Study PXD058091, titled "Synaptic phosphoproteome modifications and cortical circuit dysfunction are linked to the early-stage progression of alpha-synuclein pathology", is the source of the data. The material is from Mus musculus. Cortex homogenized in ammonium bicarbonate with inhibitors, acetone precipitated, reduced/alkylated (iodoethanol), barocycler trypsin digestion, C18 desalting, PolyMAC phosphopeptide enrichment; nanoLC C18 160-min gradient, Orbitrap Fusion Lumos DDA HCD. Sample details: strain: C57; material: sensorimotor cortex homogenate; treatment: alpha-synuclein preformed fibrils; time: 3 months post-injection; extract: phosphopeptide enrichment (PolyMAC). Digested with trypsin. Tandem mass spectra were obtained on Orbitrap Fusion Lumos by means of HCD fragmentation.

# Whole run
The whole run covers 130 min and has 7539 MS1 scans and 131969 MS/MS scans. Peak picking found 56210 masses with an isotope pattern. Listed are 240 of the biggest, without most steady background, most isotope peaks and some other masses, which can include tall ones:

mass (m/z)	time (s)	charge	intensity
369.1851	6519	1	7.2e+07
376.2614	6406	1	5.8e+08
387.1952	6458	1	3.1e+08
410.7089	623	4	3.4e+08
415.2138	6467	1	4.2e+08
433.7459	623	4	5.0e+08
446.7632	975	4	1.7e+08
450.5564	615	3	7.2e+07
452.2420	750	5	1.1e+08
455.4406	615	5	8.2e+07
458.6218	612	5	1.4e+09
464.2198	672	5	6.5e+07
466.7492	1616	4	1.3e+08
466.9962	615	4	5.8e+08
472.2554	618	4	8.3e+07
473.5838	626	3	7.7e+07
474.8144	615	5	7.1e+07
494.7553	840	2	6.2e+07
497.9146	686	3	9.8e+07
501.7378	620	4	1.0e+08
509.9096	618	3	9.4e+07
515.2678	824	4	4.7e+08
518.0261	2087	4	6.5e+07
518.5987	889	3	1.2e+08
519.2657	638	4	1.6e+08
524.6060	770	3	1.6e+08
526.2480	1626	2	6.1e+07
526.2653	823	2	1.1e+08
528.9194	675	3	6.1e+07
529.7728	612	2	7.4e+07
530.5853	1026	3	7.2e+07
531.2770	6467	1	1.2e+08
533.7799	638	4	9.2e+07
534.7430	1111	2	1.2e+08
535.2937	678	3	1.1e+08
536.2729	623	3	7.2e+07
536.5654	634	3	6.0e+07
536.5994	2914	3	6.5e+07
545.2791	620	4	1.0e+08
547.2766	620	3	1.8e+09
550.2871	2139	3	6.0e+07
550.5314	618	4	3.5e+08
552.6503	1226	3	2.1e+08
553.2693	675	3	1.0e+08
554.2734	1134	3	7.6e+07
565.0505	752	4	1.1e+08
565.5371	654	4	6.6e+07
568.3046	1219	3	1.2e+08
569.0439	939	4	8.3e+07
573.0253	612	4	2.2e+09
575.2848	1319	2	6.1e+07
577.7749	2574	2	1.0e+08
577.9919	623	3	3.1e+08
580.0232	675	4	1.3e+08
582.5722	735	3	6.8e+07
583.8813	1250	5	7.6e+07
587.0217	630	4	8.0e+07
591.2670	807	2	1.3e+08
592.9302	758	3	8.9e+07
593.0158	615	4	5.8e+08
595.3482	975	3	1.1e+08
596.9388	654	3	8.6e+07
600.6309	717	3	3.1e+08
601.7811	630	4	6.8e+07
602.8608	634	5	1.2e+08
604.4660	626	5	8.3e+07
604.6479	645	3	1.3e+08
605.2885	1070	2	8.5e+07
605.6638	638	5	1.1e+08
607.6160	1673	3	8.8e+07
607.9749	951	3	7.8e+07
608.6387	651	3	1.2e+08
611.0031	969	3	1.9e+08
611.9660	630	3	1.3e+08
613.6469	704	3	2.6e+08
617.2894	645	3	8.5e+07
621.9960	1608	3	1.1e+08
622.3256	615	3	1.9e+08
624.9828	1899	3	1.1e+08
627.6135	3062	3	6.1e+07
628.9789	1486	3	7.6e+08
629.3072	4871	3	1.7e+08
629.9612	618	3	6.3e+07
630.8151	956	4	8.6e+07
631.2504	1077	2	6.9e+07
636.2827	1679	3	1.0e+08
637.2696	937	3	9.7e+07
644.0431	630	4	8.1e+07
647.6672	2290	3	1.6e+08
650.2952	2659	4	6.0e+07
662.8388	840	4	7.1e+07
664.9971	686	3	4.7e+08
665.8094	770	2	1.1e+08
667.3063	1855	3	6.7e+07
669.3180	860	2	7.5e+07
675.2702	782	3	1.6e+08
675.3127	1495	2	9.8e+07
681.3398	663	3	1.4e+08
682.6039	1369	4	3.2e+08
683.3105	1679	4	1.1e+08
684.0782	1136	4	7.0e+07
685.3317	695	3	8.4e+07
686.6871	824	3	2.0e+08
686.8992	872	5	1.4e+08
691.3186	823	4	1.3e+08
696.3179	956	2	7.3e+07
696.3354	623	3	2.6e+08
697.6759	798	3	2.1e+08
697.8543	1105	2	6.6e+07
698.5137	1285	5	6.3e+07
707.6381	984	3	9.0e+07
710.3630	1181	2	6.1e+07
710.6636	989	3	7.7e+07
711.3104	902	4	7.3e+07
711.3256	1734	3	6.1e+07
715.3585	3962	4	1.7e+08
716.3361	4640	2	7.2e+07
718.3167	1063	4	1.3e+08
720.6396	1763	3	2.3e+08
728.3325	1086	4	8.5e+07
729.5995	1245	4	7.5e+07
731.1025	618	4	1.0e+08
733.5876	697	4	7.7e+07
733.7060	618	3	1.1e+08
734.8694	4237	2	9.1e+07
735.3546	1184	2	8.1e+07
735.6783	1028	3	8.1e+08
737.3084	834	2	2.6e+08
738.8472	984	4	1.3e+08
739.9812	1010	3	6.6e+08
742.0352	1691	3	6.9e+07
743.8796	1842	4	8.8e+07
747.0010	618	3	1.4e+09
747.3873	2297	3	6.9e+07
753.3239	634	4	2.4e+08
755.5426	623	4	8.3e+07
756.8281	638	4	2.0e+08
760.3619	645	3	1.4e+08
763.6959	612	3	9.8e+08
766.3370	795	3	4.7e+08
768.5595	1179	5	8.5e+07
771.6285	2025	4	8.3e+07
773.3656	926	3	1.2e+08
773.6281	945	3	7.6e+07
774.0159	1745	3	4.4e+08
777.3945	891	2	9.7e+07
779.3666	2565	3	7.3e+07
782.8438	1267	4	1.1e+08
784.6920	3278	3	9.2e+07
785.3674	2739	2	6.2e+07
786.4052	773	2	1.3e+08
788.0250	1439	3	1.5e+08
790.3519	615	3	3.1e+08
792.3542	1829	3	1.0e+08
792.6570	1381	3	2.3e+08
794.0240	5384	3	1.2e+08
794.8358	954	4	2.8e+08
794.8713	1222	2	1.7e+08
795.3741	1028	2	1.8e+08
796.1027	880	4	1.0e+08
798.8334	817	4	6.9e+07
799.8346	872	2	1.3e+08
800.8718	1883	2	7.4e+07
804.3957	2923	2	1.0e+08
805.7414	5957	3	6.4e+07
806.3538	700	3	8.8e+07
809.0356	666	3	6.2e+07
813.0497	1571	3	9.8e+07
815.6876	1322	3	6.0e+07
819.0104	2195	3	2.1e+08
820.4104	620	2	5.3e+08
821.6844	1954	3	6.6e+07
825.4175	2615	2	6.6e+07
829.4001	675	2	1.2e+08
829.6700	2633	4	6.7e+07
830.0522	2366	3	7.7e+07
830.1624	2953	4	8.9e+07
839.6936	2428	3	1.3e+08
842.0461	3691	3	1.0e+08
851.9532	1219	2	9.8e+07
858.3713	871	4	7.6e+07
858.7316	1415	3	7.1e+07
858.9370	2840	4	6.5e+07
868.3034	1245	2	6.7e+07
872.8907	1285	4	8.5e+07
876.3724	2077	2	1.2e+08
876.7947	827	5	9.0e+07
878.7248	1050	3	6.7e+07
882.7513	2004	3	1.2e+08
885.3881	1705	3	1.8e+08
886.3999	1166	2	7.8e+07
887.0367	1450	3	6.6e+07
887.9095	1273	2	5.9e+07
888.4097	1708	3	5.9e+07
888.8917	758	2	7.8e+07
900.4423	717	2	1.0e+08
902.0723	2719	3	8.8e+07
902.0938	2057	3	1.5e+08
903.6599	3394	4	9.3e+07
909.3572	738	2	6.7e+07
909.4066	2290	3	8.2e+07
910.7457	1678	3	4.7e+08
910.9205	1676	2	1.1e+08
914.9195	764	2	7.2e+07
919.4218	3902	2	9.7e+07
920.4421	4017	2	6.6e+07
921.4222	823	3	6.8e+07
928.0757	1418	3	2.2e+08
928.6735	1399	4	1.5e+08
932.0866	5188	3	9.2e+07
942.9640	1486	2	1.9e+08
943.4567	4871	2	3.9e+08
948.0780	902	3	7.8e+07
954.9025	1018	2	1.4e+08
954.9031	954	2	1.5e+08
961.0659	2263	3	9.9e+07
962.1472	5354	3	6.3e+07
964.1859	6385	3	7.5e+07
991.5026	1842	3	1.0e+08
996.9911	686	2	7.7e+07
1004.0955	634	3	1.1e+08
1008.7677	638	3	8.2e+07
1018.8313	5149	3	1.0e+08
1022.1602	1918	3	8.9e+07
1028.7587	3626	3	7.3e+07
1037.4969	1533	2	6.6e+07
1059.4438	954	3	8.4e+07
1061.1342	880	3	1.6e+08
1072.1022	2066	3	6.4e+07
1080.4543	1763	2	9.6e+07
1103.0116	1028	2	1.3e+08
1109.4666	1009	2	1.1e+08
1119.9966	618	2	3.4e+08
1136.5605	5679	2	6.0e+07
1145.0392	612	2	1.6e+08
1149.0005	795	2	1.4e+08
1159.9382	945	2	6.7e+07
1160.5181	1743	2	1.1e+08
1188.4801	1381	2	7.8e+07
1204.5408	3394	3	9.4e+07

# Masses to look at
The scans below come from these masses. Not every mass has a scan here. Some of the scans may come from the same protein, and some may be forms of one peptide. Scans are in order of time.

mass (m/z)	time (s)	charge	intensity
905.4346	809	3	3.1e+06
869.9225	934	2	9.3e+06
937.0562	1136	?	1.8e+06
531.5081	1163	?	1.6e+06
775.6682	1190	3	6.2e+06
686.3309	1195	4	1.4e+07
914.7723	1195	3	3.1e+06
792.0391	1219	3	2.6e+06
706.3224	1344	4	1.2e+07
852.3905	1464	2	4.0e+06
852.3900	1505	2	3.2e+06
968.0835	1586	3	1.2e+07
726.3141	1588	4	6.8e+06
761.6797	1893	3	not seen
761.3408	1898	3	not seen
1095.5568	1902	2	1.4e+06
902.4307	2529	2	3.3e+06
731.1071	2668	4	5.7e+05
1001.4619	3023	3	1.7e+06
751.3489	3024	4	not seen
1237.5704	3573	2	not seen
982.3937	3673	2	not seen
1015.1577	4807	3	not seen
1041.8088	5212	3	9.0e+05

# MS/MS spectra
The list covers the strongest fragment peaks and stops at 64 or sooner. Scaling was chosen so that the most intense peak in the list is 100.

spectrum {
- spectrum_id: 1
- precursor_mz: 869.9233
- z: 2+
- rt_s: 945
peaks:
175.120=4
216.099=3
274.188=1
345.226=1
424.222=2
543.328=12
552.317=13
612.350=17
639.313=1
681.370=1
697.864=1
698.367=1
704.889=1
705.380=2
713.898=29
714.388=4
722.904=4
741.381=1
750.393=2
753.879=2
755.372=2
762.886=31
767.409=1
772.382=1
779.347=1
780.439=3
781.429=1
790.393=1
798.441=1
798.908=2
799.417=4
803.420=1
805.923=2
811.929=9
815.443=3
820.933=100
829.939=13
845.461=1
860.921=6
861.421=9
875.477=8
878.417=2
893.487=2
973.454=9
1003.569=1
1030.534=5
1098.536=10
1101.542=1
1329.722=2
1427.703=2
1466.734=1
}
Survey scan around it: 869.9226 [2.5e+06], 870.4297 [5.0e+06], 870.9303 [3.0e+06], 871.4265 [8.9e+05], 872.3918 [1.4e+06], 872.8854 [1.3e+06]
Suggested sequence: AASPYSQRPAS(ph)PTAVR
Confidence in the match: high
Not ruled out: none
From: Plakophilin-4 (Pkp4, Q68FH0)
Fragment matches: y1 = 175.120; int(SQ) = 216.099; y2 = 274.188; y3 = 345.226; y5 = 543.328; y6-H3PO4 = 612.350; y13^2 = 755.372; y8-H3PO4 = 780.439; parent-H3PO4^2 = 820.933; parent-H2O^2 = 860.921; b8 = 861.421; y8 = 878.417; b11-H3PO4 = 1098.536; b15-H3PO4 = 1466.734

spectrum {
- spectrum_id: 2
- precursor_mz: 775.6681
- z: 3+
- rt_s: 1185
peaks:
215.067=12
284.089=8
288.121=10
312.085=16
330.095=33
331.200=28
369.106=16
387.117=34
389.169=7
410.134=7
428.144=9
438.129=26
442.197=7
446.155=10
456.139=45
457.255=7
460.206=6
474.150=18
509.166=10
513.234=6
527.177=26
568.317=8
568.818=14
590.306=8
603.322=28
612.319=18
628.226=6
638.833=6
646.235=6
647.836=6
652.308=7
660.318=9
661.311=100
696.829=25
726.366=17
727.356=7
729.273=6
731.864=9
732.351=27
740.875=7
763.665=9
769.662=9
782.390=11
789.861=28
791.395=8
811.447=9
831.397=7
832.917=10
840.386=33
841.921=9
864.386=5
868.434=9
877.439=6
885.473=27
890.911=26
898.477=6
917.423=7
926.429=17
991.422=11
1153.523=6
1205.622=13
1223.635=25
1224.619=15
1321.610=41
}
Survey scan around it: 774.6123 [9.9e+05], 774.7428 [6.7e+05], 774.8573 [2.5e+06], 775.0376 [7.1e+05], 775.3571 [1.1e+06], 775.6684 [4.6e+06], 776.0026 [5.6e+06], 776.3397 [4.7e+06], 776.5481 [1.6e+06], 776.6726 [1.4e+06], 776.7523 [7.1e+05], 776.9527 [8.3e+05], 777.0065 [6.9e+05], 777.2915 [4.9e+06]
Suggested sequence: unidentified

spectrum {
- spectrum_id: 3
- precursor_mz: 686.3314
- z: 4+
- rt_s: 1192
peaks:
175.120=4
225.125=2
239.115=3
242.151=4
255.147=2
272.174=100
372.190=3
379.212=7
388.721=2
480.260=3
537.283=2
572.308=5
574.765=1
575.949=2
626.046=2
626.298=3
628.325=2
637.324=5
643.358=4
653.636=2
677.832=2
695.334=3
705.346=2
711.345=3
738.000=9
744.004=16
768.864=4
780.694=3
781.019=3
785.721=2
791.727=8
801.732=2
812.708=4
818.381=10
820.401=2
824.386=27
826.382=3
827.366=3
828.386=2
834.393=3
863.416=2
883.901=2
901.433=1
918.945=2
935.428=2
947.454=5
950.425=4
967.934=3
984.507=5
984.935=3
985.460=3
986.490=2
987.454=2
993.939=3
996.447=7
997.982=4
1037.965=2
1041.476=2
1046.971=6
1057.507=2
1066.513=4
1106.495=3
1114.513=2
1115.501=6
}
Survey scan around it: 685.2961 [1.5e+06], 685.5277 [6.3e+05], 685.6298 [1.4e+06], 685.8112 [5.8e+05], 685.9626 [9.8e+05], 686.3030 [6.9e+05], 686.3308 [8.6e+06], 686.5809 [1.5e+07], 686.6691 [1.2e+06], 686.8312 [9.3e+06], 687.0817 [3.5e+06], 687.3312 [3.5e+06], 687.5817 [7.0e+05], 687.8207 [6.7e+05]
Suggested sequence: LQHTGPADDGATRS(ph)PSIDSIQKDPR
Confidence in the match: high
Not ruled out: LQHTGPADDGAT(ph)RSPSIDSIQKDPR (very low); LQHTGPADDGATRSPS(ph)IDSIQKDPR (very low)
The peaks do not settle the modification site.
From: Plakophilin-4 (Pkp4, Q68FH0)
Fragment matches, taking the likeliest candidate: y1 = 175.120; b2-NH3 = 225.125; int(HT) = 239.115; b2 = 242.151; y2-NH3 = 255.147; y2 = 272.174; int(QKD) = 372.190; b3 = 379.212; b4 = 480.260; b5 = 537.283; y23^4 = 626.046; y23^4 13C = 626.298; y5 = 643.358; b14-H3PO4^2 = 695.334; b8 = 820.401; b23^3 = 824.386; b16-H2O^2 = 827.366; y23^3 = 834.393; b17-H2O^2 = 883.901; b18-H3PO4^2 = 901.433; b9 = 935.428; b18^2 = 950.425; b19-H2O^2 = 984.935; b19^2 = 993.939; b20-H2O^2 = 1041.476; b21^2 = 1114.513

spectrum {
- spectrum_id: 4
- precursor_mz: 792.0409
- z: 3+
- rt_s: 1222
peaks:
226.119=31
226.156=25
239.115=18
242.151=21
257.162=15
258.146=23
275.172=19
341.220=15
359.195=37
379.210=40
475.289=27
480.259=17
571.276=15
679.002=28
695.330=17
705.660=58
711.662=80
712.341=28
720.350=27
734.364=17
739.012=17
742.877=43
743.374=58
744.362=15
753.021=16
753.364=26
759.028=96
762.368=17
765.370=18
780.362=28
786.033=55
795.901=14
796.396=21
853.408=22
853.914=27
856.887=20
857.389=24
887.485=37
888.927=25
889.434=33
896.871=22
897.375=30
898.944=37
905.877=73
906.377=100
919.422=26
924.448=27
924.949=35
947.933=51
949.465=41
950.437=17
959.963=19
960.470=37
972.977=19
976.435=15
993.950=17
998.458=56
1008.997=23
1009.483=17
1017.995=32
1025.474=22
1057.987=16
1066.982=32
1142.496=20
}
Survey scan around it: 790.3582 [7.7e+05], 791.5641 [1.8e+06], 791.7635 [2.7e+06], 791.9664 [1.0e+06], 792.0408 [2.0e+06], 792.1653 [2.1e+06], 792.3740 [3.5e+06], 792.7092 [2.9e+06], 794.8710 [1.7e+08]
Against scan 3, the neutral mass is about 368.20 Da lighter. The peaks in common include that scan's b2, b3 and b4. Moved by the same mass, divided by the ion's charge: scan 3's y23^3 to 711.662 (y20^3 here).
Suggested sequence: LQHTGPADDGATRS(ph)PSIDSIQK
Confidence in the match: moderate
Not ruled out: LQHTGPADDGAT(ph)RSPSIDSIQK (very low)
The peaks do not settle the modification site.
From: Plakophilin-4 (Pkp4, Q68FH0)
Fragment matches, taking the likeliest candidate: int(GPA) = 226.119; b2 = 242.151; y2-H2O = 257.162; y2-NH3 = 258.146; y2 = 275.172; b3 = 379.210; y4 = 475.289; b4 = 480.259; b14-H3PO4^2 = 695.330; y20^3 = 711.662; y13^2 = 720.350; parent-H2O^3 = 786.033; y8 = 887.485; y18-H3PO4^2 = 898.944; y17^2 = 919.422; y18^2 = 947.933; y19-H3PO4^2 = 949.465; y19^2 = 998.458; y20-H3PO4^2 = 1017.995; y20-H2O^2 = 1057.987; y20^2 = 1066.982

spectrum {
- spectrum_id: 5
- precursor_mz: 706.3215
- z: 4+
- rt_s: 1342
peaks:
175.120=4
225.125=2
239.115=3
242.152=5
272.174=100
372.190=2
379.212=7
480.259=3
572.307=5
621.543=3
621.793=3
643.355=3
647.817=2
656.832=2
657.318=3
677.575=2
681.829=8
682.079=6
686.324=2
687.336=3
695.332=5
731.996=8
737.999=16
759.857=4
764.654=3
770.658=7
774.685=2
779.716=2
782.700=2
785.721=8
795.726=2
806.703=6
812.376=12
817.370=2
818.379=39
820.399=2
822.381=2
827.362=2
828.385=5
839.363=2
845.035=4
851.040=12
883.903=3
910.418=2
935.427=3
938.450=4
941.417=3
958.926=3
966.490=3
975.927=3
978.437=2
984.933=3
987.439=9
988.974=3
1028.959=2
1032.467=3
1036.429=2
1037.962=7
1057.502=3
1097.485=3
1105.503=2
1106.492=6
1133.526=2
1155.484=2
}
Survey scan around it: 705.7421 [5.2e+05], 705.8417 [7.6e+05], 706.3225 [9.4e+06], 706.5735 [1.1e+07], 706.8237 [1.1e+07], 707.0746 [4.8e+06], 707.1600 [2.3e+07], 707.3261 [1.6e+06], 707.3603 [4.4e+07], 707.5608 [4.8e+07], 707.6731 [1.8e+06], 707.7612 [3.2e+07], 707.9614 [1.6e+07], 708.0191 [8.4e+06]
Against scan 3, this peptide measures about 79.96 Da heavier. Recurring here: that scan's b2, b3, b4, b8, b9, y1, y2 and y5. Shifted by that mass, divided by the ion's charge: scan 3's b23^3 to 851.040.
Suggested sequence: LQHTGPADDGATRS(ph)PS(ph)IDSIQKDPR
Confidence in the match: moderate
Not ruled out: LQHTGPADDGAT(ph)RSPS(ph)IDSIQKDPR (very low); LQHTGPADDGAT(ph)RS(ph)PSIDSIQKDPR (very low)
The peaks do not settle the modification site.
From: Plakophilin-4 (Pkp4, Q68FH0)
Fragment matches, taking the likeliest candidate: y1 = 175.120; b2-NH3 = 225.125; int(HT) = 239.115; b2 = 242.152; y2 = 272.174; int(QKD) = 372.190; b3 = 379.212; b4 = 480.259; y5 = 643.355; parent-H3PO4^4 = 681.829; parent-H3PO4^4 13C = 682.079; b14-H3PO4^2 = 695.332; b8 = 820.399; b16-H3PO4^2 = 827.362; b23^3 = 851.040; b17-H3PO4^2 = 883.903; b9 = 935.427; b18-H3PO4^2 = 941.417; b19-H3PO4^2 = 984.933; b21-H3PO4^2 = 1105.503

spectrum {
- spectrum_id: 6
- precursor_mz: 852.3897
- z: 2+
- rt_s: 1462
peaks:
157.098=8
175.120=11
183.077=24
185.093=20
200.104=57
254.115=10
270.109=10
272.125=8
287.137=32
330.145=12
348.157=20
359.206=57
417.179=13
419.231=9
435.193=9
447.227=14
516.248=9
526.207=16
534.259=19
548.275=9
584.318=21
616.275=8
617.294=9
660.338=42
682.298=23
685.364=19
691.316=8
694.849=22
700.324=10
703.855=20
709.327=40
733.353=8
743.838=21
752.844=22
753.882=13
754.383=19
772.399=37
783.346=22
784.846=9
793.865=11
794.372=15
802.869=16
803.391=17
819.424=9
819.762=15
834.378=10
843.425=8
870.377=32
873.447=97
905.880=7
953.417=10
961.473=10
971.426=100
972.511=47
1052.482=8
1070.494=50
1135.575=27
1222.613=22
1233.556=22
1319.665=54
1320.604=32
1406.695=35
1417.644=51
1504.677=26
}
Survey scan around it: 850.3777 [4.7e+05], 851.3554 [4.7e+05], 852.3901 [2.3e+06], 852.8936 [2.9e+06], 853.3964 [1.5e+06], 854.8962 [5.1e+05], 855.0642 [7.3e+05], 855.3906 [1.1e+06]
Suggested sequence: AQSPSYVTSTGVS(ph)PSR
Confidence in the match: very high
Not ruled out: none
From: Plakophilin-4 (Pkp4, Q68FH0)
Fragment matches: int(GV) = 157.098; y1 = 175.120; b2-NH3 = 183.077; int(SP) = 185.093; b2 = 200.104; int(SPS-H2O) = 254.115; b3-NH3 = 270.109; int(SPS) = 272.125; b3 = 287.137; int(PSY-H2O) = 330.145; int(PSY) = 348.157; y3 = 359.206; int(SPSY) = 435.193; int(PSYV) = 447.227; y4 = 526.207; int(PSYVT) = 548.275; y6-H3PO4 = 584.318; b6-H2O = 616.275; y13-H3PO4^2 = 660.338; y6 = 682.298; y7-H3PO4 = 685.364; y13-H2O^2 = 700.324; y14-H3PO4^2 = 703.855; y13^2 = 709.327; b7 = 733.353; y14-H2O^2 = 743.838; y14^2 = 752.844; y8-H3PO4 = 772.399; y7 = 783.346; y8 = 870.377; y9-H3PO4 = 873.447; y9-H2O = 953.417; y9 = 971.426; y10-H3PO4 = 972.511; y10-H2O = 1052.482; y10 = 1070.494; y11-H3PO4 = 1135.575; y12-H3PO4 = 1222.613; y11 = 1233.556; y13-H3PO4 = 1319.665; y14-H3PO4 = 1406.695; y13 = 1417.644; y14 = 1504.677

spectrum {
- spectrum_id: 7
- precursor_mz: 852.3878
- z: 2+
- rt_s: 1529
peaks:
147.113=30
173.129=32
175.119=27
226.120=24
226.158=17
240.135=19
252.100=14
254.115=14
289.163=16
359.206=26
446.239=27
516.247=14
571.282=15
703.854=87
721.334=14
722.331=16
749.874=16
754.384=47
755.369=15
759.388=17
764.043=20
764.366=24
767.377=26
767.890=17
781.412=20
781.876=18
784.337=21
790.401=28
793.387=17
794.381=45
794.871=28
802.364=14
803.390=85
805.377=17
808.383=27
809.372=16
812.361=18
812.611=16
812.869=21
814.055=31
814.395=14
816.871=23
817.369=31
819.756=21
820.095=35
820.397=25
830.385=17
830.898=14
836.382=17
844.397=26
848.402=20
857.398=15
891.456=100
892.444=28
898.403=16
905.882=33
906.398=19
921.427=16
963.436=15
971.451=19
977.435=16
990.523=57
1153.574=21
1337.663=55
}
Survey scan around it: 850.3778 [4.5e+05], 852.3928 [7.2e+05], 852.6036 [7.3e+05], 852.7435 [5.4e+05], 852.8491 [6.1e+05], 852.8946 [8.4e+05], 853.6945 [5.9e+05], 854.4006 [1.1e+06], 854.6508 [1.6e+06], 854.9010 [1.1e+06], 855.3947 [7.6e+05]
Suggested sequence: AQS(ph)PSYVTSTGVSPSR
Confidence in the match: very high
Not ruled out: none
From: Plakophilin-4 (Pkp4, Q68FH0)
Fragment matches: y1 = 175.119; y3 = 359.206; y4 = 446.239; y14-H3PO4^2 = 703.854; y15-H3PO4^2 = 767.890; y8 = 790.401; parent-H3PO4^2 = 803.390; y15^2 = 816.871; y15^2 13C = 817.369; y9 = 891.456; y10 = 990.523; y11 = 1153.574; y13 = 1337.663

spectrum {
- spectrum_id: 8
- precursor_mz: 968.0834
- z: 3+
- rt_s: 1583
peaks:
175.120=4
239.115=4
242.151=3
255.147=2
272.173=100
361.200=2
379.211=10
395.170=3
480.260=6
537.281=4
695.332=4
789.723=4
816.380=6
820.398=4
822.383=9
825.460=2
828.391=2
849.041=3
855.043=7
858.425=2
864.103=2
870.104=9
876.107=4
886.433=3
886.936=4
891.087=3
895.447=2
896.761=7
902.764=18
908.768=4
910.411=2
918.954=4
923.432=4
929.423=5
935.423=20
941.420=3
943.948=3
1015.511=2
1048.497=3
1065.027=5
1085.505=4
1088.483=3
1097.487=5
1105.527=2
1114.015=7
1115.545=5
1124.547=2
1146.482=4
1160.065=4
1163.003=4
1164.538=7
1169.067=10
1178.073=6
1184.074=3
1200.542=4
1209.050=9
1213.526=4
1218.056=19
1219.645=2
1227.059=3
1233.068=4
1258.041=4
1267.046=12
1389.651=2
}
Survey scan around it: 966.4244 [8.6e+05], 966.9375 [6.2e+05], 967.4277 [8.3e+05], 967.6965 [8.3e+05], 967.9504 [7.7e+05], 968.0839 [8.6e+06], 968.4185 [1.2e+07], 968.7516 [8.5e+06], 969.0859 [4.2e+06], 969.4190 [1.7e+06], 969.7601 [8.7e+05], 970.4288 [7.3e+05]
Relative to scan 3, the neutral mass is about 159.93 Da heavier. Shared peaks include that scan's b2, b3, b4, b5, b8, b9, y1 and y2.
Suggested sequence: LQHTGPADDGATRS(ph)PS(ph)IDS(ph)IQKDPR
Confidence in the match: moderate
Not ruled out: none
From: Plakophilin-4 (Pkp4, Q68FH0), if the peptide is right
Fragment matches: y1 = 175.120; int(HT) = 239.115; b2 = 242.151; y2-NH3 = 255.147; y2 = 272.173; b3-H2O = 361.200; b3 = 379.211; b4 = 480.260; b5 = 537.281; b14-H3PO4^2 = 695.332; b8 = 820.398; y7-H3PO4 = 825.460; y7 = 923.432; b9 = 935.423; b18-H3PO4^2 = 941.420; y21-H3PO4^2 = 1163.003; b12 = 1164.538; y22-H3PO4^2 = 1213.526; b23-H3PO4^2 = 1267.046; b14-H3PO4 = 1389.651

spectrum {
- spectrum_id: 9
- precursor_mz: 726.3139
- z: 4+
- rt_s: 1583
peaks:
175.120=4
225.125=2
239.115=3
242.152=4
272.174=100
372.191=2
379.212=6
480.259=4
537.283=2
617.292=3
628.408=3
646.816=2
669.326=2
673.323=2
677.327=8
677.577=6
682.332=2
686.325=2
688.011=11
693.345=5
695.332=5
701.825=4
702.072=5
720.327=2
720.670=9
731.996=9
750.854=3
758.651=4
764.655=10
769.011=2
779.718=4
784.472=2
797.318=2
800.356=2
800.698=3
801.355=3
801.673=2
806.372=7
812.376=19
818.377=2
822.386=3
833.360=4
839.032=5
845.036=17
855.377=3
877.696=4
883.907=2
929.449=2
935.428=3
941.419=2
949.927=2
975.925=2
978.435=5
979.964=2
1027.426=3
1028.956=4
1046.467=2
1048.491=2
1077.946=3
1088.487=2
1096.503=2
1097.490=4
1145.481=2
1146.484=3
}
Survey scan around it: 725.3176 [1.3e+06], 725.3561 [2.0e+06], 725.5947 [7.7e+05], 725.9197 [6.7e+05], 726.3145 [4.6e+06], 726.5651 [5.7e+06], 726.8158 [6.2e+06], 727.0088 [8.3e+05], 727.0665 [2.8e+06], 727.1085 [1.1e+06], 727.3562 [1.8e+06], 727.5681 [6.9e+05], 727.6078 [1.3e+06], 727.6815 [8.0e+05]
Against scan 3, this peptide measures about 159.93 Da heavier. The peaks in common include that scan's b2, b3, b4, b5, b9, y1 and y2. Moved by the same mass, divided by the ion's charge: scan 3's b23^3 to 877.696.
Suggested sequence: LQHTGPADDGATRS(ph)PS(ph)IDS(ph)IQKDPR
Confidence in the match: moderate
Not ruled out: LQHTGPADDGAT(ph)RS(ph)PSIDS(ph)IQKDPR (very low); LQHTGPADDGAT(ph)RSPS(ph)IDS(ph)IQKDPR (very low)
The peaks do not settle the modification site.
From: Plakophilin-4 (Pkp4, Q68FH0)
Fragment matches, taking the likeliest candidate: y1 = 175.120; b2-NH3 = 225.125; int(HT) = 239.115; b2 = 242.152; y2 = 272.174; int(QKD) = 372.191; b3 = 379.212; b4 = 480.259; b5 = 537.283; b14-H3PO4^2 = 695.332; parent-H3PO4^4 = 701.825; parent-H3PO4^4 13C = 702.072; b23^3 = 877.696; b17-H3PO4^2 = 883.907; b9 = 935.428; b18-H3PO4^2 = 941.419; b11-NH3 = 1046.467; b21-H3PO4^2 = 1145.481

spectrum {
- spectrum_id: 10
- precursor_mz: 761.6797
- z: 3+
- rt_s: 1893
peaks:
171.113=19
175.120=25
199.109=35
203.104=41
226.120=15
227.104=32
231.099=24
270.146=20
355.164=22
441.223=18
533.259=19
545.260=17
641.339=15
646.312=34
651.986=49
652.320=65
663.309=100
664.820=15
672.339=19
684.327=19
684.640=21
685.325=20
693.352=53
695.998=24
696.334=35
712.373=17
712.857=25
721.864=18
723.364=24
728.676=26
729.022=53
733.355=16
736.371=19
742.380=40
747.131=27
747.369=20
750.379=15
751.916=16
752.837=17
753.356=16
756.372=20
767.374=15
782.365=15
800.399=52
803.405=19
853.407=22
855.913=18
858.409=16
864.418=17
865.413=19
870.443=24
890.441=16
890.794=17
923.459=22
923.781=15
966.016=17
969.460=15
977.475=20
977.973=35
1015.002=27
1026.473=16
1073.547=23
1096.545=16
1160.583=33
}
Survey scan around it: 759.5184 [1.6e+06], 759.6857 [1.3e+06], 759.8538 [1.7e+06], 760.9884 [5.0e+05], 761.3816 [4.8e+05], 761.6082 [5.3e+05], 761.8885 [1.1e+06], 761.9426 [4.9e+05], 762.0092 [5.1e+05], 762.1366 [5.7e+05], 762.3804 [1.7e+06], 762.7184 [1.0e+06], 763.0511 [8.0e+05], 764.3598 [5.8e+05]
Suggested sequence: TEPEQGTLYS(ph)PEQTSLHER via the M+1 peak
Confidence in the match: very high
Not ruled out: none
From: a variant or close relative of Plakophilin-4 (Pkp4, Q68FH0)
Fragment matches: y1 = 175.120; a2 = 203.104; b2 = 231.099; int(PEQ) = 355.164; y3 = 441.223; y5 = 641.339; y11-H3PO4^2 = 664.820; y17^3 = 684.640; parent-H3PO4^3 = 728.676; y6 = 742.380; y14-H3PO4^2 = 800.399; y15-H3PO4^2 = 864.418; y7 = 870.443; y17-H3PO4^2 = 977.475; y17-H3PO4^2 13C = 977.973; y17^2 = 1026.473; y9 = 1096.545

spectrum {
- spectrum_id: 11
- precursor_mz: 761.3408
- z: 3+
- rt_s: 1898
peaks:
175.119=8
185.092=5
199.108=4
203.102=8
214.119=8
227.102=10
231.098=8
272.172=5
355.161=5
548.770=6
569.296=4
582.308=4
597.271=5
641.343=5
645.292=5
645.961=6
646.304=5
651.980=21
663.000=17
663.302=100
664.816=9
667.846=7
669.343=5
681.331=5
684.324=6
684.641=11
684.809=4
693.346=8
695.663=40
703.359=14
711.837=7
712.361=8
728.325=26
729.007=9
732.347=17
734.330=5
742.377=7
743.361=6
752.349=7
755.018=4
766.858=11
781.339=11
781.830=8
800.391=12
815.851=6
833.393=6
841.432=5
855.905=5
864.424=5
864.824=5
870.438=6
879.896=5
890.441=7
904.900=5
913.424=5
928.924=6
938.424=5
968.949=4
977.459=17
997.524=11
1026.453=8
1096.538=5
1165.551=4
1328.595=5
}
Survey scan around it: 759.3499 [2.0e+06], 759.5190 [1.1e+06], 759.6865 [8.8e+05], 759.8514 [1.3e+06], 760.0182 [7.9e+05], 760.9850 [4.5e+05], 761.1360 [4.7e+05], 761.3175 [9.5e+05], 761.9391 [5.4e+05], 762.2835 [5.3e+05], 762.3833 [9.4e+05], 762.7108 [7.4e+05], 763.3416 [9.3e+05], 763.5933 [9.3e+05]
Suggested sequence: TEPEQGTLYS(ph)PEQTSLHER
Confidence in the match: very high
Not ruled out: none
From: a variant or close relative of Plakophilin-4 (Pkp4, Q68FH0)
Fragment matches: y1 = 175.119; a2 = 203.102; b2 = 231.098; int(PEQ) = 355.161; y9^2 = 548.770; y5 = 641.343; y11-H3PO4^2 = 664.816; y17^3 = 684.641; y6 = 742.377; y14-H3PO4^2 = 800.391; y15-H3PO4^2 = 864.424; y7 = 870.438; y15-NH3^2 = 904.900; y15^2 = 913.424; y16-H3PO4^2 = 928.924; y17-H3PO4^2 = 977.459; y17^2 = 1026.453; y9 = 1096.538; y10-H3PO4 = 1165.551

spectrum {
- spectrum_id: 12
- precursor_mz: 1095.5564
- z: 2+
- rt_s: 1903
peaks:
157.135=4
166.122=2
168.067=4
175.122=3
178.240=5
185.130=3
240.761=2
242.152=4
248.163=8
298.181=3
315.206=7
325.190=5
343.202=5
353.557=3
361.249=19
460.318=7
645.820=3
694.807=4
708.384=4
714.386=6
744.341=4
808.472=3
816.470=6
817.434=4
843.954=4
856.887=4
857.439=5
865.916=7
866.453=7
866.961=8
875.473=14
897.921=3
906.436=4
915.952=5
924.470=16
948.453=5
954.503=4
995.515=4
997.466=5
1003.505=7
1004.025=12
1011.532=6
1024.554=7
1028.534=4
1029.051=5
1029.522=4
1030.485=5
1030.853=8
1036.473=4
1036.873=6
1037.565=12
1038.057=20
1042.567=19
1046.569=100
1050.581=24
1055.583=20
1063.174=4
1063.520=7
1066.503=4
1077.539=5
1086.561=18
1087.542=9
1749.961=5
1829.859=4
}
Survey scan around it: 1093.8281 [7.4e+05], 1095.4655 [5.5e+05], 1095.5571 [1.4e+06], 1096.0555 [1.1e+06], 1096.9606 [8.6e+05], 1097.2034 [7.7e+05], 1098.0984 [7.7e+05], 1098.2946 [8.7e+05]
Suggested sequence: IAGTPGTGGRLS(ph)PENNQVLTK
Confidence in the match: high
Not ruled out: none
From: Transcription initiation factor TFIID subunit 12 (Taf12, Q8VE65)
Fragment matches: a2 = 157.135; b2 = 185.130; b3 = 242.152; y2 = 248.163; a4 = 315.206; b4-H2O = 325.190; b4 = 343.202; y3 = 361.249; y4 = 460.318; y7 = 816.470; b17-H2O^2 = 856.887; b17^2 = 865.916; b18-H3PO4^2 = 866.453; b18-H3PO4^2 13C = 866.961; y17-H3PO4^2 = 875.473; b18-H2O^2 = 906.436; y17-NH3^2 = 915.952; y17^2 = 924.470; y19-H3PO4^2 = 954.503; y19^2 = 1003.505; y9-H2O = 1024.554; y9 = 1042.567; parent-H3PO4^2 = 1046.569; b12-H3PO4 = 1050.581; parent-H2O^2 = 1086.561; y17-H3PO4 = 1749.961; b18 = 1829.859

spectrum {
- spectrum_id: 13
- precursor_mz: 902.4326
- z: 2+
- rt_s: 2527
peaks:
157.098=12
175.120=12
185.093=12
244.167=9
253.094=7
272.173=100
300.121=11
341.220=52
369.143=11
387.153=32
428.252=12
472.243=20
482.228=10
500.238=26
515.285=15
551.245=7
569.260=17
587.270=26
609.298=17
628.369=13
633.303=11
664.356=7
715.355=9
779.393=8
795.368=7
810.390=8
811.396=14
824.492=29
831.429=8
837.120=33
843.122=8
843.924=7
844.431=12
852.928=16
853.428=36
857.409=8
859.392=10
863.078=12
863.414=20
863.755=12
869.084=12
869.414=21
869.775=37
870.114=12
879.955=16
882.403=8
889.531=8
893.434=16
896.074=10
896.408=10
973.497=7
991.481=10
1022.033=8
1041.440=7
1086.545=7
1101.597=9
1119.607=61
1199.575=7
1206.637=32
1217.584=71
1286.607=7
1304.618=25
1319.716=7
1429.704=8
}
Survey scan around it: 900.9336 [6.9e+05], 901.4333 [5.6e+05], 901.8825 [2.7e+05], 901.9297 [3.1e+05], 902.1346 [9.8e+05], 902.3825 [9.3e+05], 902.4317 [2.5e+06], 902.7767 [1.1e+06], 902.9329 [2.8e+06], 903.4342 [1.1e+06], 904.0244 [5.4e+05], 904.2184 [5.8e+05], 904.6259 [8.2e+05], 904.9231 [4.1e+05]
Suggested sequence: SPSDLSPES(ph)PVLSSPPK
Confidence in the match: very high
Not ruled out: none
From: Stathmin-3 (Stmn3, O70166)
Fragment matches: a2 = 157.098; b2 = 185.093; y2 = 244.167; int(PSD) = 300.121; y3 = 341.220; b4-H2O = 369.143; b4 = 387.153; y4 = 428.252; a5 = 472.243; b5-H2O = 482.228; b5 = 500.238; y5 = 515.285; b6-H2O = 569.260; b6 = 587.270; y11^2 = 609.298; y6 = 628.369; y15^2 = 810.390; y8 = 824.492; y9 = 991.481; y11-H3PO4 = 1119.607; y11-H2O = 1199.575; y12-H3PO4 = 1206.637; y11 = 1217.584; y12-H2O = 1286.607; y12 = 1304.618; y13-H3PO4 = 1319.716

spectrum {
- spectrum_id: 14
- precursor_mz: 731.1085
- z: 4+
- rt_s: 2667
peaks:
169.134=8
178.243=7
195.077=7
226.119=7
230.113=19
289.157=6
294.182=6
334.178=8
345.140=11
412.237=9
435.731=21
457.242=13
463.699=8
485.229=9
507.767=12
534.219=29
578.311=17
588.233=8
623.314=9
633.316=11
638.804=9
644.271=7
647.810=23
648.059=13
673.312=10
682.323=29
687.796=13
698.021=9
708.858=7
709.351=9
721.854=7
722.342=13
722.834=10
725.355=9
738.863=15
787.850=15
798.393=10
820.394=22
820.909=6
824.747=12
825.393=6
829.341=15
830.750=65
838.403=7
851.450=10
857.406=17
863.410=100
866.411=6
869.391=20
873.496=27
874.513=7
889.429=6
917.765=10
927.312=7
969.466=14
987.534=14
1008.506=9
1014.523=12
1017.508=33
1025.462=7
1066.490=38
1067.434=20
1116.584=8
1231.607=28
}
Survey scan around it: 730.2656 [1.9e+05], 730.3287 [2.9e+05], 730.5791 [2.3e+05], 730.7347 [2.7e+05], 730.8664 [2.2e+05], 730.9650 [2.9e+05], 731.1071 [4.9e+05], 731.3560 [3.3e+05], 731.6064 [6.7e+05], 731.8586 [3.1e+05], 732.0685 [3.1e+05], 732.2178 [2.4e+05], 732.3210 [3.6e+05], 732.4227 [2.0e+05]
Suggested sequence: GLYPGSSKPSPIYISSYSS(ph)PAREQNR
Confidence in the match: low
Not ruled out: GLYPGSSKPSPIYISSYS(ph)SPAREQNR (very low); GLYPGSSKPSPIYISS(ph)YSSPAREQNR (very low)
The peaks do not settle the modification site.
From: Plakophilin-4 (Pkp4, Q68FH0)
Fragment matches, taking the likeliest candidate: y2 = 289.157; b3 = 334.178; y7^2 = 435.731; int(PGSSK) = 457.242; y11-H3PO4^2 = 638.804; y10^2 = 644.271; y23^4 = 647.810; y23^4 13C = 648.059; y12-H3PO4^2 = 682.323; y11^2 = 687.796; y13-H3PO4^2 = 738.863; y13^2 = 787.850; y14-H3PO4^2 = 820.394; y23^3 = 863.410; y14^2 = 869.391; y24^3 = 917.765; y18-H3PO4^2 = 1017.508; y18^2 = 1066.490

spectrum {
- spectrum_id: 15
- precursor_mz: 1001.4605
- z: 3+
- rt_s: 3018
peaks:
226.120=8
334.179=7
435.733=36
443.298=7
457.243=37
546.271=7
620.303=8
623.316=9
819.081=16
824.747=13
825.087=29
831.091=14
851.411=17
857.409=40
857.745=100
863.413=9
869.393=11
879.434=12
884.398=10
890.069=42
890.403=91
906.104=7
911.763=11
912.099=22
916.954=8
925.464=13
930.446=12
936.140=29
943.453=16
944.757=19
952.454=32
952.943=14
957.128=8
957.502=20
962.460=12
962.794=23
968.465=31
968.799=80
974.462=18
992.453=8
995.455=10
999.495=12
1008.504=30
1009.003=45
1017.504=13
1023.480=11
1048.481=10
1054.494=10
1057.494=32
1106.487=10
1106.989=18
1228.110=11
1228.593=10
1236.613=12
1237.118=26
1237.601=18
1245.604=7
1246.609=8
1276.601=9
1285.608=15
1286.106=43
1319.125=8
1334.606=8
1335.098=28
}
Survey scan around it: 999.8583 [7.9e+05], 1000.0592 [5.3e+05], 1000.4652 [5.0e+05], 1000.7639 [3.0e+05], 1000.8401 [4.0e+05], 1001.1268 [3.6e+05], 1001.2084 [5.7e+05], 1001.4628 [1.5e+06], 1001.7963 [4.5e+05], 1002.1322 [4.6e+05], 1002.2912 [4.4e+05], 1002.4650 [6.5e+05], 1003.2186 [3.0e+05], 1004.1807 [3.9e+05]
Suggested sequence: GLYPGSSKPS(ph)PIYISSYSS(ph)PAREQNR via the M+1 peak
Confidence in the match: very low
Not ruled out: GLYPGSSKPS(ph)PIYISSYS(ph)SPAREQNR via the M+1 peak (very low); GLYPGSSKPS(ph)PIYISS(ph)YSSPAREQNR via the M+1 peak (very low); GLYPGSSKPS(ph)PIYIS(ph)SYSSPAREQNR via the M+1 peak (very low)
The peaks do not settle the modification site.
From: Plakophilin-4 (Pkp4, Q68FH0)
Fragment matches, taking the likeliest candidate: b3 = 334.179; y7^2 = 435.733; y4 = 546.271; y14^2 = 869.393; y23^3 = 890.069; y23^3 13C = 890.403; y16-H3PO4^2 = 925.464; b17-H2O^2 = 930.446; parent-H3PO4^3 = 968.465; parent-H3PO4^3 13C = 968.799; y16^2 = 974.462; parent-NH3^3 = 995.455; y18-H3PO4^2 = 1057.494; y18^2 = 1106.487; y18^2 13C = 1106.989; b12-H2O = 1246.609; y23-H3PO4^2 = 1285.608; y23-H3PO4^2 13C = 1286.106; y23^2 = 1334.606; y23^2 13C = 1335.098

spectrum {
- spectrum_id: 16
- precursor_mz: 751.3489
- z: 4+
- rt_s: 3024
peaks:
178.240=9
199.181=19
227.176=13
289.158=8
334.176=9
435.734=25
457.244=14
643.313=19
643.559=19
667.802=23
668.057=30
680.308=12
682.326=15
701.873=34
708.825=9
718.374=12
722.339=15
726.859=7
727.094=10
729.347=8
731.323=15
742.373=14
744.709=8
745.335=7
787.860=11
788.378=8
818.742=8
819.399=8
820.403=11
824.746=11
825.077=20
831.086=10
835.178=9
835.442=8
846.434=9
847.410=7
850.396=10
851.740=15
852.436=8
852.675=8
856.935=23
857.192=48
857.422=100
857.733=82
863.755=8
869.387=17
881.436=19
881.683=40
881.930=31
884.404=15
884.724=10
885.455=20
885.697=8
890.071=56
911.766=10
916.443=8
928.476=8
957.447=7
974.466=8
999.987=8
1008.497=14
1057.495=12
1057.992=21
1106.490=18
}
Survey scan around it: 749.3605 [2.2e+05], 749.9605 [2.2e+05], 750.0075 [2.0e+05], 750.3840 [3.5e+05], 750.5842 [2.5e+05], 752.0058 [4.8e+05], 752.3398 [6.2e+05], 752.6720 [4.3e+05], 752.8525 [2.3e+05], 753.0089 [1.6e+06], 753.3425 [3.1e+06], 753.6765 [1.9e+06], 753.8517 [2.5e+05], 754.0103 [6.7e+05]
Suggested sequence: GLYPGSSKPS(ph)PIYISSYSS(ph)PAREQNR via the M+1 peak
Confidence in the match: very low
Not ruled out: GLYPGSSKPS(ph)PIYISS(ph)YSSPAREQNR via the M+1 peak (very low); GLYPGSSKPS(ph)PIYIS(ph)SYSSPAREQNR via the M+1 peak (very low); GLYPGSSKPS(ph)PIYISSYS(ph)SPAREQNR via the M+1 peak (very low)
The peaks do not settle the modification site.
From: Plakophilin-4 (Pkp4, Q68FH0)
Fragment matches, taking the likeliest candidate: y2 = 289.158; b3 = 334.176; y7^2 = 435.734; y23^4 = 667.802; y23^4 13C = 668.057; y12-H3PO4^2 = 682.326; y12^2 = 731.323; y13^2 = 787.860; y14-H3PO4^2 = 820.403; y7-H2O = 852.436; y22^3 = 857.733; y14^2 = 869.387; y23^3 = 890.071; y16^2 = 974.466; y18-H3PO4^2 = 1057.495; y18-H3PO4^2 13C = 1057.992; y18^2 = 1106.490

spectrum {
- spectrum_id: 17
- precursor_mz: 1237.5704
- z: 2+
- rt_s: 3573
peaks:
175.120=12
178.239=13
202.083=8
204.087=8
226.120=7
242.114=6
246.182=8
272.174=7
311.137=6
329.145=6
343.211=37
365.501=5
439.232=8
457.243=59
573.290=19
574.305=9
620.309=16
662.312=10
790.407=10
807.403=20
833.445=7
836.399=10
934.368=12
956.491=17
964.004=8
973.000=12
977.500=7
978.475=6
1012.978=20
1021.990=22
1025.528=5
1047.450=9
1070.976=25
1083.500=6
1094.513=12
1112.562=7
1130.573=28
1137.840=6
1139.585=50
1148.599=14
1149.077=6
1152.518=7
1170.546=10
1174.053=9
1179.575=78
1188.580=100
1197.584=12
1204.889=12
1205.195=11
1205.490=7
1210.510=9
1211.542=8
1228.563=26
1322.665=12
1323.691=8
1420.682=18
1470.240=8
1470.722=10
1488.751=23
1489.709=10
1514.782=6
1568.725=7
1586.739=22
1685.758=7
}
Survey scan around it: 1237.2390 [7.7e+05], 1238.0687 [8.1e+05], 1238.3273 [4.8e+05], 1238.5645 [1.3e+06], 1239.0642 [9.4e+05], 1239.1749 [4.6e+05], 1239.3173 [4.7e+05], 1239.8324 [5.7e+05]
Suggested sequence: GLYPGSSKPS(ph)PIYISSYSS(ph)PAR
Confidence in the match: moderate
Not ruled out: GLYPGSSKPS(ph)PIYISS(ph)YSSPAR (very low); GLYPGSSKPS(ph)PIYIS(ph)SYSSPAR (very low)
The peaks do not settle the modification site.
From: Plakophilin-4 (Pkp4, Q68FH0)
Fragment matches, taking the likeliest candidate: y1 = 175.120; int(PGS) = 242.114; int(PGSS) = 329.145; y3 = 343.211; int(PGSSK) = 457.243; b7 = 662.312; b8 = 790.407; y8-H3PO4 = 836.399; y8 = 934.368; b10-H3PO4 = 956.491; y19-H3PO4^2 = 1021.990; y9 = 1047.450; y19^2 = 1070.976; y20^2 = 1152.518; parent-H3PO4^2 = 1188.580; y10 = 1210.510; parent-H2O^2 = 1228.563; y12-H3PO4 = 1322.665; y14-H3PO4 = 1586.739

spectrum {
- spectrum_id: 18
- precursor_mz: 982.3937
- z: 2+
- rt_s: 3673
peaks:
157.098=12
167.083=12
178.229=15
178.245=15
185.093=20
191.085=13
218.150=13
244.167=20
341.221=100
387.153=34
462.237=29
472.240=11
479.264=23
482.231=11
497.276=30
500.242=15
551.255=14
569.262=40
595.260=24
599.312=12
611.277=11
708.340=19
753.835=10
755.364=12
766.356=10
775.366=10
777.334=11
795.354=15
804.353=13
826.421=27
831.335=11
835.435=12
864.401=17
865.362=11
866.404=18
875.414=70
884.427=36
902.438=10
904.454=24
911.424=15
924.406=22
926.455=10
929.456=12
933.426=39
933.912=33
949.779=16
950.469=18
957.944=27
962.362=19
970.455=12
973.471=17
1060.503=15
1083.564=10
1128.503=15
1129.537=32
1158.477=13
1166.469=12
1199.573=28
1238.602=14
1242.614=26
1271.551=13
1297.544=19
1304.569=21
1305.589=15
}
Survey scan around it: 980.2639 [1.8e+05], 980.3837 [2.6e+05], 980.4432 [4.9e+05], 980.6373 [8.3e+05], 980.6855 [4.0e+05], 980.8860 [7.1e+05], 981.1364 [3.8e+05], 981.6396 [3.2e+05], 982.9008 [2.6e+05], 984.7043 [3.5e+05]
Against scan 13, this peptide measures about 159.92 Da heavier. Recurring here: scan 13's b2, b4, b5, y2 and y3.
Suggested sequence: SPSDLS(ph)PES(ph)PVLSS(ph)PPK
Confidence in the match: high
Not ruled out: SPSDLS(ph)PES(ph)PVLS(ph)SPPK (very low)
The peaks do not settle the modification site.
From: Stathmin-3 (Stmn3, O70166)
Fragment matches, taking the likeliest candidate: a2 = 157.098; b2-H2O = 167.083; b2 = 185.093; y2 = 244.167; y3 = 341.221; b4 = 387.153; a5 = 472.240; b5-H2O = 482.231; y5-H3PO4 = 497.276; b5 = 500.242; b6-H3PO4 = 569.262; y5 = 595.260; y6 = 708.340; b8-H3PO4 = 795.354; y8 = 904.454; parent-H3PO4^2 = 933.426; b9-H3PO4 = 962.362; y9-H3PO4 = 973.471; b11-H3PO4 = 1158.477; y11-H3PO4 = 1199.573; b12-H3PO4 = 1271.551; y11 = 1297.544

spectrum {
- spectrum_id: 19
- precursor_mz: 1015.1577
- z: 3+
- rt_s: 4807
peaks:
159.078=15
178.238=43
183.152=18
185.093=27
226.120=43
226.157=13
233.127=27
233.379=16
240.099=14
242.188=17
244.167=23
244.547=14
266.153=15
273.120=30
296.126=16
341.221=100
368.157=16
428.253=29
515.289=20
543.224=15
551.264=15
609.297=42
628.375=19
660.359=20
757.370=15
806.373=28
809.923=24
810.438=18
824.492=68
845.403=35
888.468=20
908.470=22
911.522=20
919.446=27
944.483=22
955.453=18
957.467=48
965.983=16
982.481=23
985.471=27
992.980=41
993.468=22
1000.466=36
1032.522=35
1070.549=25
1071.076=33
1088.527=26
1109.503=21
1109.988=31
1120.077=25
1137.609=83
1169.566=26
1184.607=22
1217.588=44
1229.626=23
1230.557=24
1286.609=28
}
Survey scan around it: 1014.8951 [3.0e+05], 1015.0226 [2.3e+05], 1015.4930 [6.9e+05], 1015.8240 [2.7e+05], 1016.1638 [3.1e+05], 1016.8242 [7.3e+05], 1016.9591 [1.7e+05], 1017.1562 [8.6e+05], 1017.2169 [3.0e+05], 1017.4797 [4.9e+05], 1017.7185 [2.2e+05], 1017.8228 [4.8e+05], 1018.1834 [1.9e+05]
Compared with scan 13, the neutral mass is about 1239.60 Da heavier. Recurring here: that scan's y2, y3, y4, y5, y6 and y8.
Suggested sequence: ASGQSFEVILKS(ph)PSDLS(ph)PESPVLSSPPK
Confidence in the match: low
Not ruled out: ASGQSFEVILKS(ph)PSDLSPES(ph)PVLSSPPK (very low); ASGQSFEVILKSPSDLS(ph)PES(ph)PVLSSPPK (very low)
The peaks do not settle the modification site.
From: Stathmin-3 (Stmn3, O70166)
Fragment matches, taking the likeliest candidate: b2 = 159.078; int(PS) = 185.093; y2-H2O = 226.157; int(LK) = 242.188; y2 = 244.167; int(SGQ) = 273.120; y3 = 341.221; y4 = 428.253; y5 = 515.289; y6 = 628.375; y13-H3PO4^2 = 660.359; b8 = 806.373; y16-H3PO4^2 = 809.923; y8 = 824.492; y9 = 911.522; b9 = 919.446; y18-H3PO4^2 = 957.467; parent-H3PO4^3 = 982.481; y20-H3PO4^2 = 1070.549; y21-H3PO4^2 = 1120.077; y11 = 1137.609; y22-H3PO4^2 = 1184.607; y12-H2O = 1286.609

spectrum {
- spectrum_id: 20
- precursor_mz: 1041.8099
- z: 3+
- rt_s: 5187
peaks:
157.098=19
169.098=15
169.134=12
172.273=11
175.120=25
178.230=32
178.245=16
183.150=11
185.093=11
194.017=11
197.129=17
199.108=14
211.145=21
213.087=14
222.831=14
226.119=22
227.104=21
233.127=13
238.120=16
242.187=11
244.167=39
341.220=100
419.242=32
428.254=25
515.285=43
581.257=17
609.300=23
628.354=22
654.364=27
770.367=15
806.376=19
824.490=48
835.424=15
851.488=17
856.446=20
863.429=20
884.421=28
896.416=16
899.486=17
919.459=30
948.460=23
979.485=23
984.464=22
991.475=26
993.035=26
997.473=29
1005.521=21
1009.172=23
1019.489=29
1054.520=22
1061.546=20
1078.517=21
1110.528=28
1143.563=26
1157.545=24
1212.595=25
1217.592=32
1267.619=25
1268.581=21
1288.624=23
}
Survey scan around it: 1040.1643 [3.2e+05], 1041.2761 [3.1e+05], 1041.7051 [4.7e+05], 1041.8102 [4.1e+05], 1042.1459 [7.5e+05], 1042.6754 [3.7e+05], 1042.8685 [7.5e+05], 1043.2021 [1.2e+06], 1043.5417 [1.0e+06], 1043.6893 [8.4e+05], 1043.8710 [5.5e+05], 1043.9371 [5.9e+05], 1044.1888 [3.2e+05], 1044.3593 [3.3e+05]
Relative to scan 13, the neutral mass is about 1319.56 Da heavier. Recurring here: scan 13's y2, y3, y4, y5, y8, y11 and y11^2.
Suggested sequence: ASGQSFEVILKS(ph)PSDLS(ph)PES(ph)PVLSSPPK
Confidence in the match: moderate
Not ruled out: ASGQSFEVILKSPS(ph)DLS(ph)PES(ph)PVLSSPPK (very low); ASGQSFEVILKS(ph)PS(ph)DLSPES(ph)PVLSSPPK (very low)
The peaks do not settle the modification site.
From: Stathmin-3 (Stmn3, O70166)
Fragment matches, taking the likeliest candidate: y2 = 244.167; y3 = 341.220; y4 = 428.254; y5 = 515.285; y11^2 = 609.300; b8 = 806.376; y8 = 824.490; b9 = 919.459; y20-H3PO4^2 = 1110.528; y11 = 1217.592

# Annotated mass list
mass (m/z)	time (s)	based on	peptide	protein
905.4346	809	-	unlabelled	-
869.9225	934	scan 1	AASPYSQRPAS(ph)PTAVR	Pkp4
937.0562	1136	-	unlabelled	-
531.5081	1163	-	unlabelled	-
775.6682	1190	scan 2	unlabelled	-
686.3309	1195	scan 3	LQHTGPADDGATRS(ph)PSIDSIQKDPR (site uncertain)	Pkp4
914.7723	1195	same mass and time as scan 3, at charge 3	LQHTGPADDGATRS(ph)PSIDSIQKDPR (site uncertain)	Pkp4
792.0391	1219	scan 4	LQHTGPADDGATRS(ph)PSIDSIQK (site uncertain)	Pkp4
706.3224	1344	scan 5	LQHTGPADDGATRS(ph)PS(ph)IDSIQKDPR (site uncertain)	Pkp4
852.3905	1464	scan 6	AQSPSYVTSTGVS(ph)PSR	Pkp4
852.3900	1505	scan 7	AQS(ph)PSYVTSTGVSPSR	Pkp4
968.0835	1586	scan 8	LQHTGPADDGATRS(ph)PS(ph)IDS(ph)IQKDPR (uncertain)	Pkp4, if the peptide is right
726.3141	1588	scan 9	LQHTGPADDGATRS(ph)PS(ph)IDS(ph)IQKDPR (site uncertain)	Pkp4
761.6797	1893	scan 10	TEPEQGTLYS(ph)PEQTSLHER via the M+1 peak	a variant or close relative of Pkp4
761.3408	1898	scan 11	TEPEQGTLYS(ph)PEQTSLHER	a variant or close relative of Pkp4
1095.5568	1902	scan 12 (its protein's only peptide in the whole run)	IAGTPGTGGRLS(ph)PENNQVLTK	Taf12 (rests on one peptide)
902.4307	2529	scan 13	SPSDLSPES(ph)PVLSSPPK	Stmn3
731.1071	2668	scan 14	GLYPGSSKPSPIYISSYSS(ph)PAREQNR (site uncertain)	Pkp4
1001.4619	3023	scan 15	GLYPGSSKPS(ph)PIYISSYSS(ph)PAREQNR via the M+1 peak (site uncertain)	Pkp4
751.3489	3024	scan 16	GLYPGSSKPS(ph)PIYISSYSS(ph)PAREQNR via the M+1 peak (site uncertain)	Pkp4
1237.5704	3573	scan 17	GLYPGSSKPS(ph)PIYISSYSS(ph)PAR (site uncertain)	Pkp4
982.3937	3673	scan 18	SPSDLS(ph)PES(ph)PVLSS(ph)PPK (site uncertain)	Stmn3
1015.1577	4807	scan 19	ASGQSFEVILKS(ph)PSDLS(ph)PESPVLSSPPK (site uncertain)	Stmn3
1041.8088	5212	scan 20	ASGQSFEVILKS(ph)PSDLS(ph)PES(ph)PVLSSPPK (site uncertain)	Stmn3

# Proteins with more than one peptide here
- Scans 1, 3, 4, 5, 6, 7, 9, 10, 11, 14, 15, 16 and 17: 7 peptides of Plakophilin-4 (Pkp4, Q68FH0) or of its close relatives. Scan 8 may belong here too.
- Scans 13, 18, 19 and 20: 2 peptides of Stathmin-3 (Stmn3, O70166). These scans cover residues 49-76 of its 180 residues.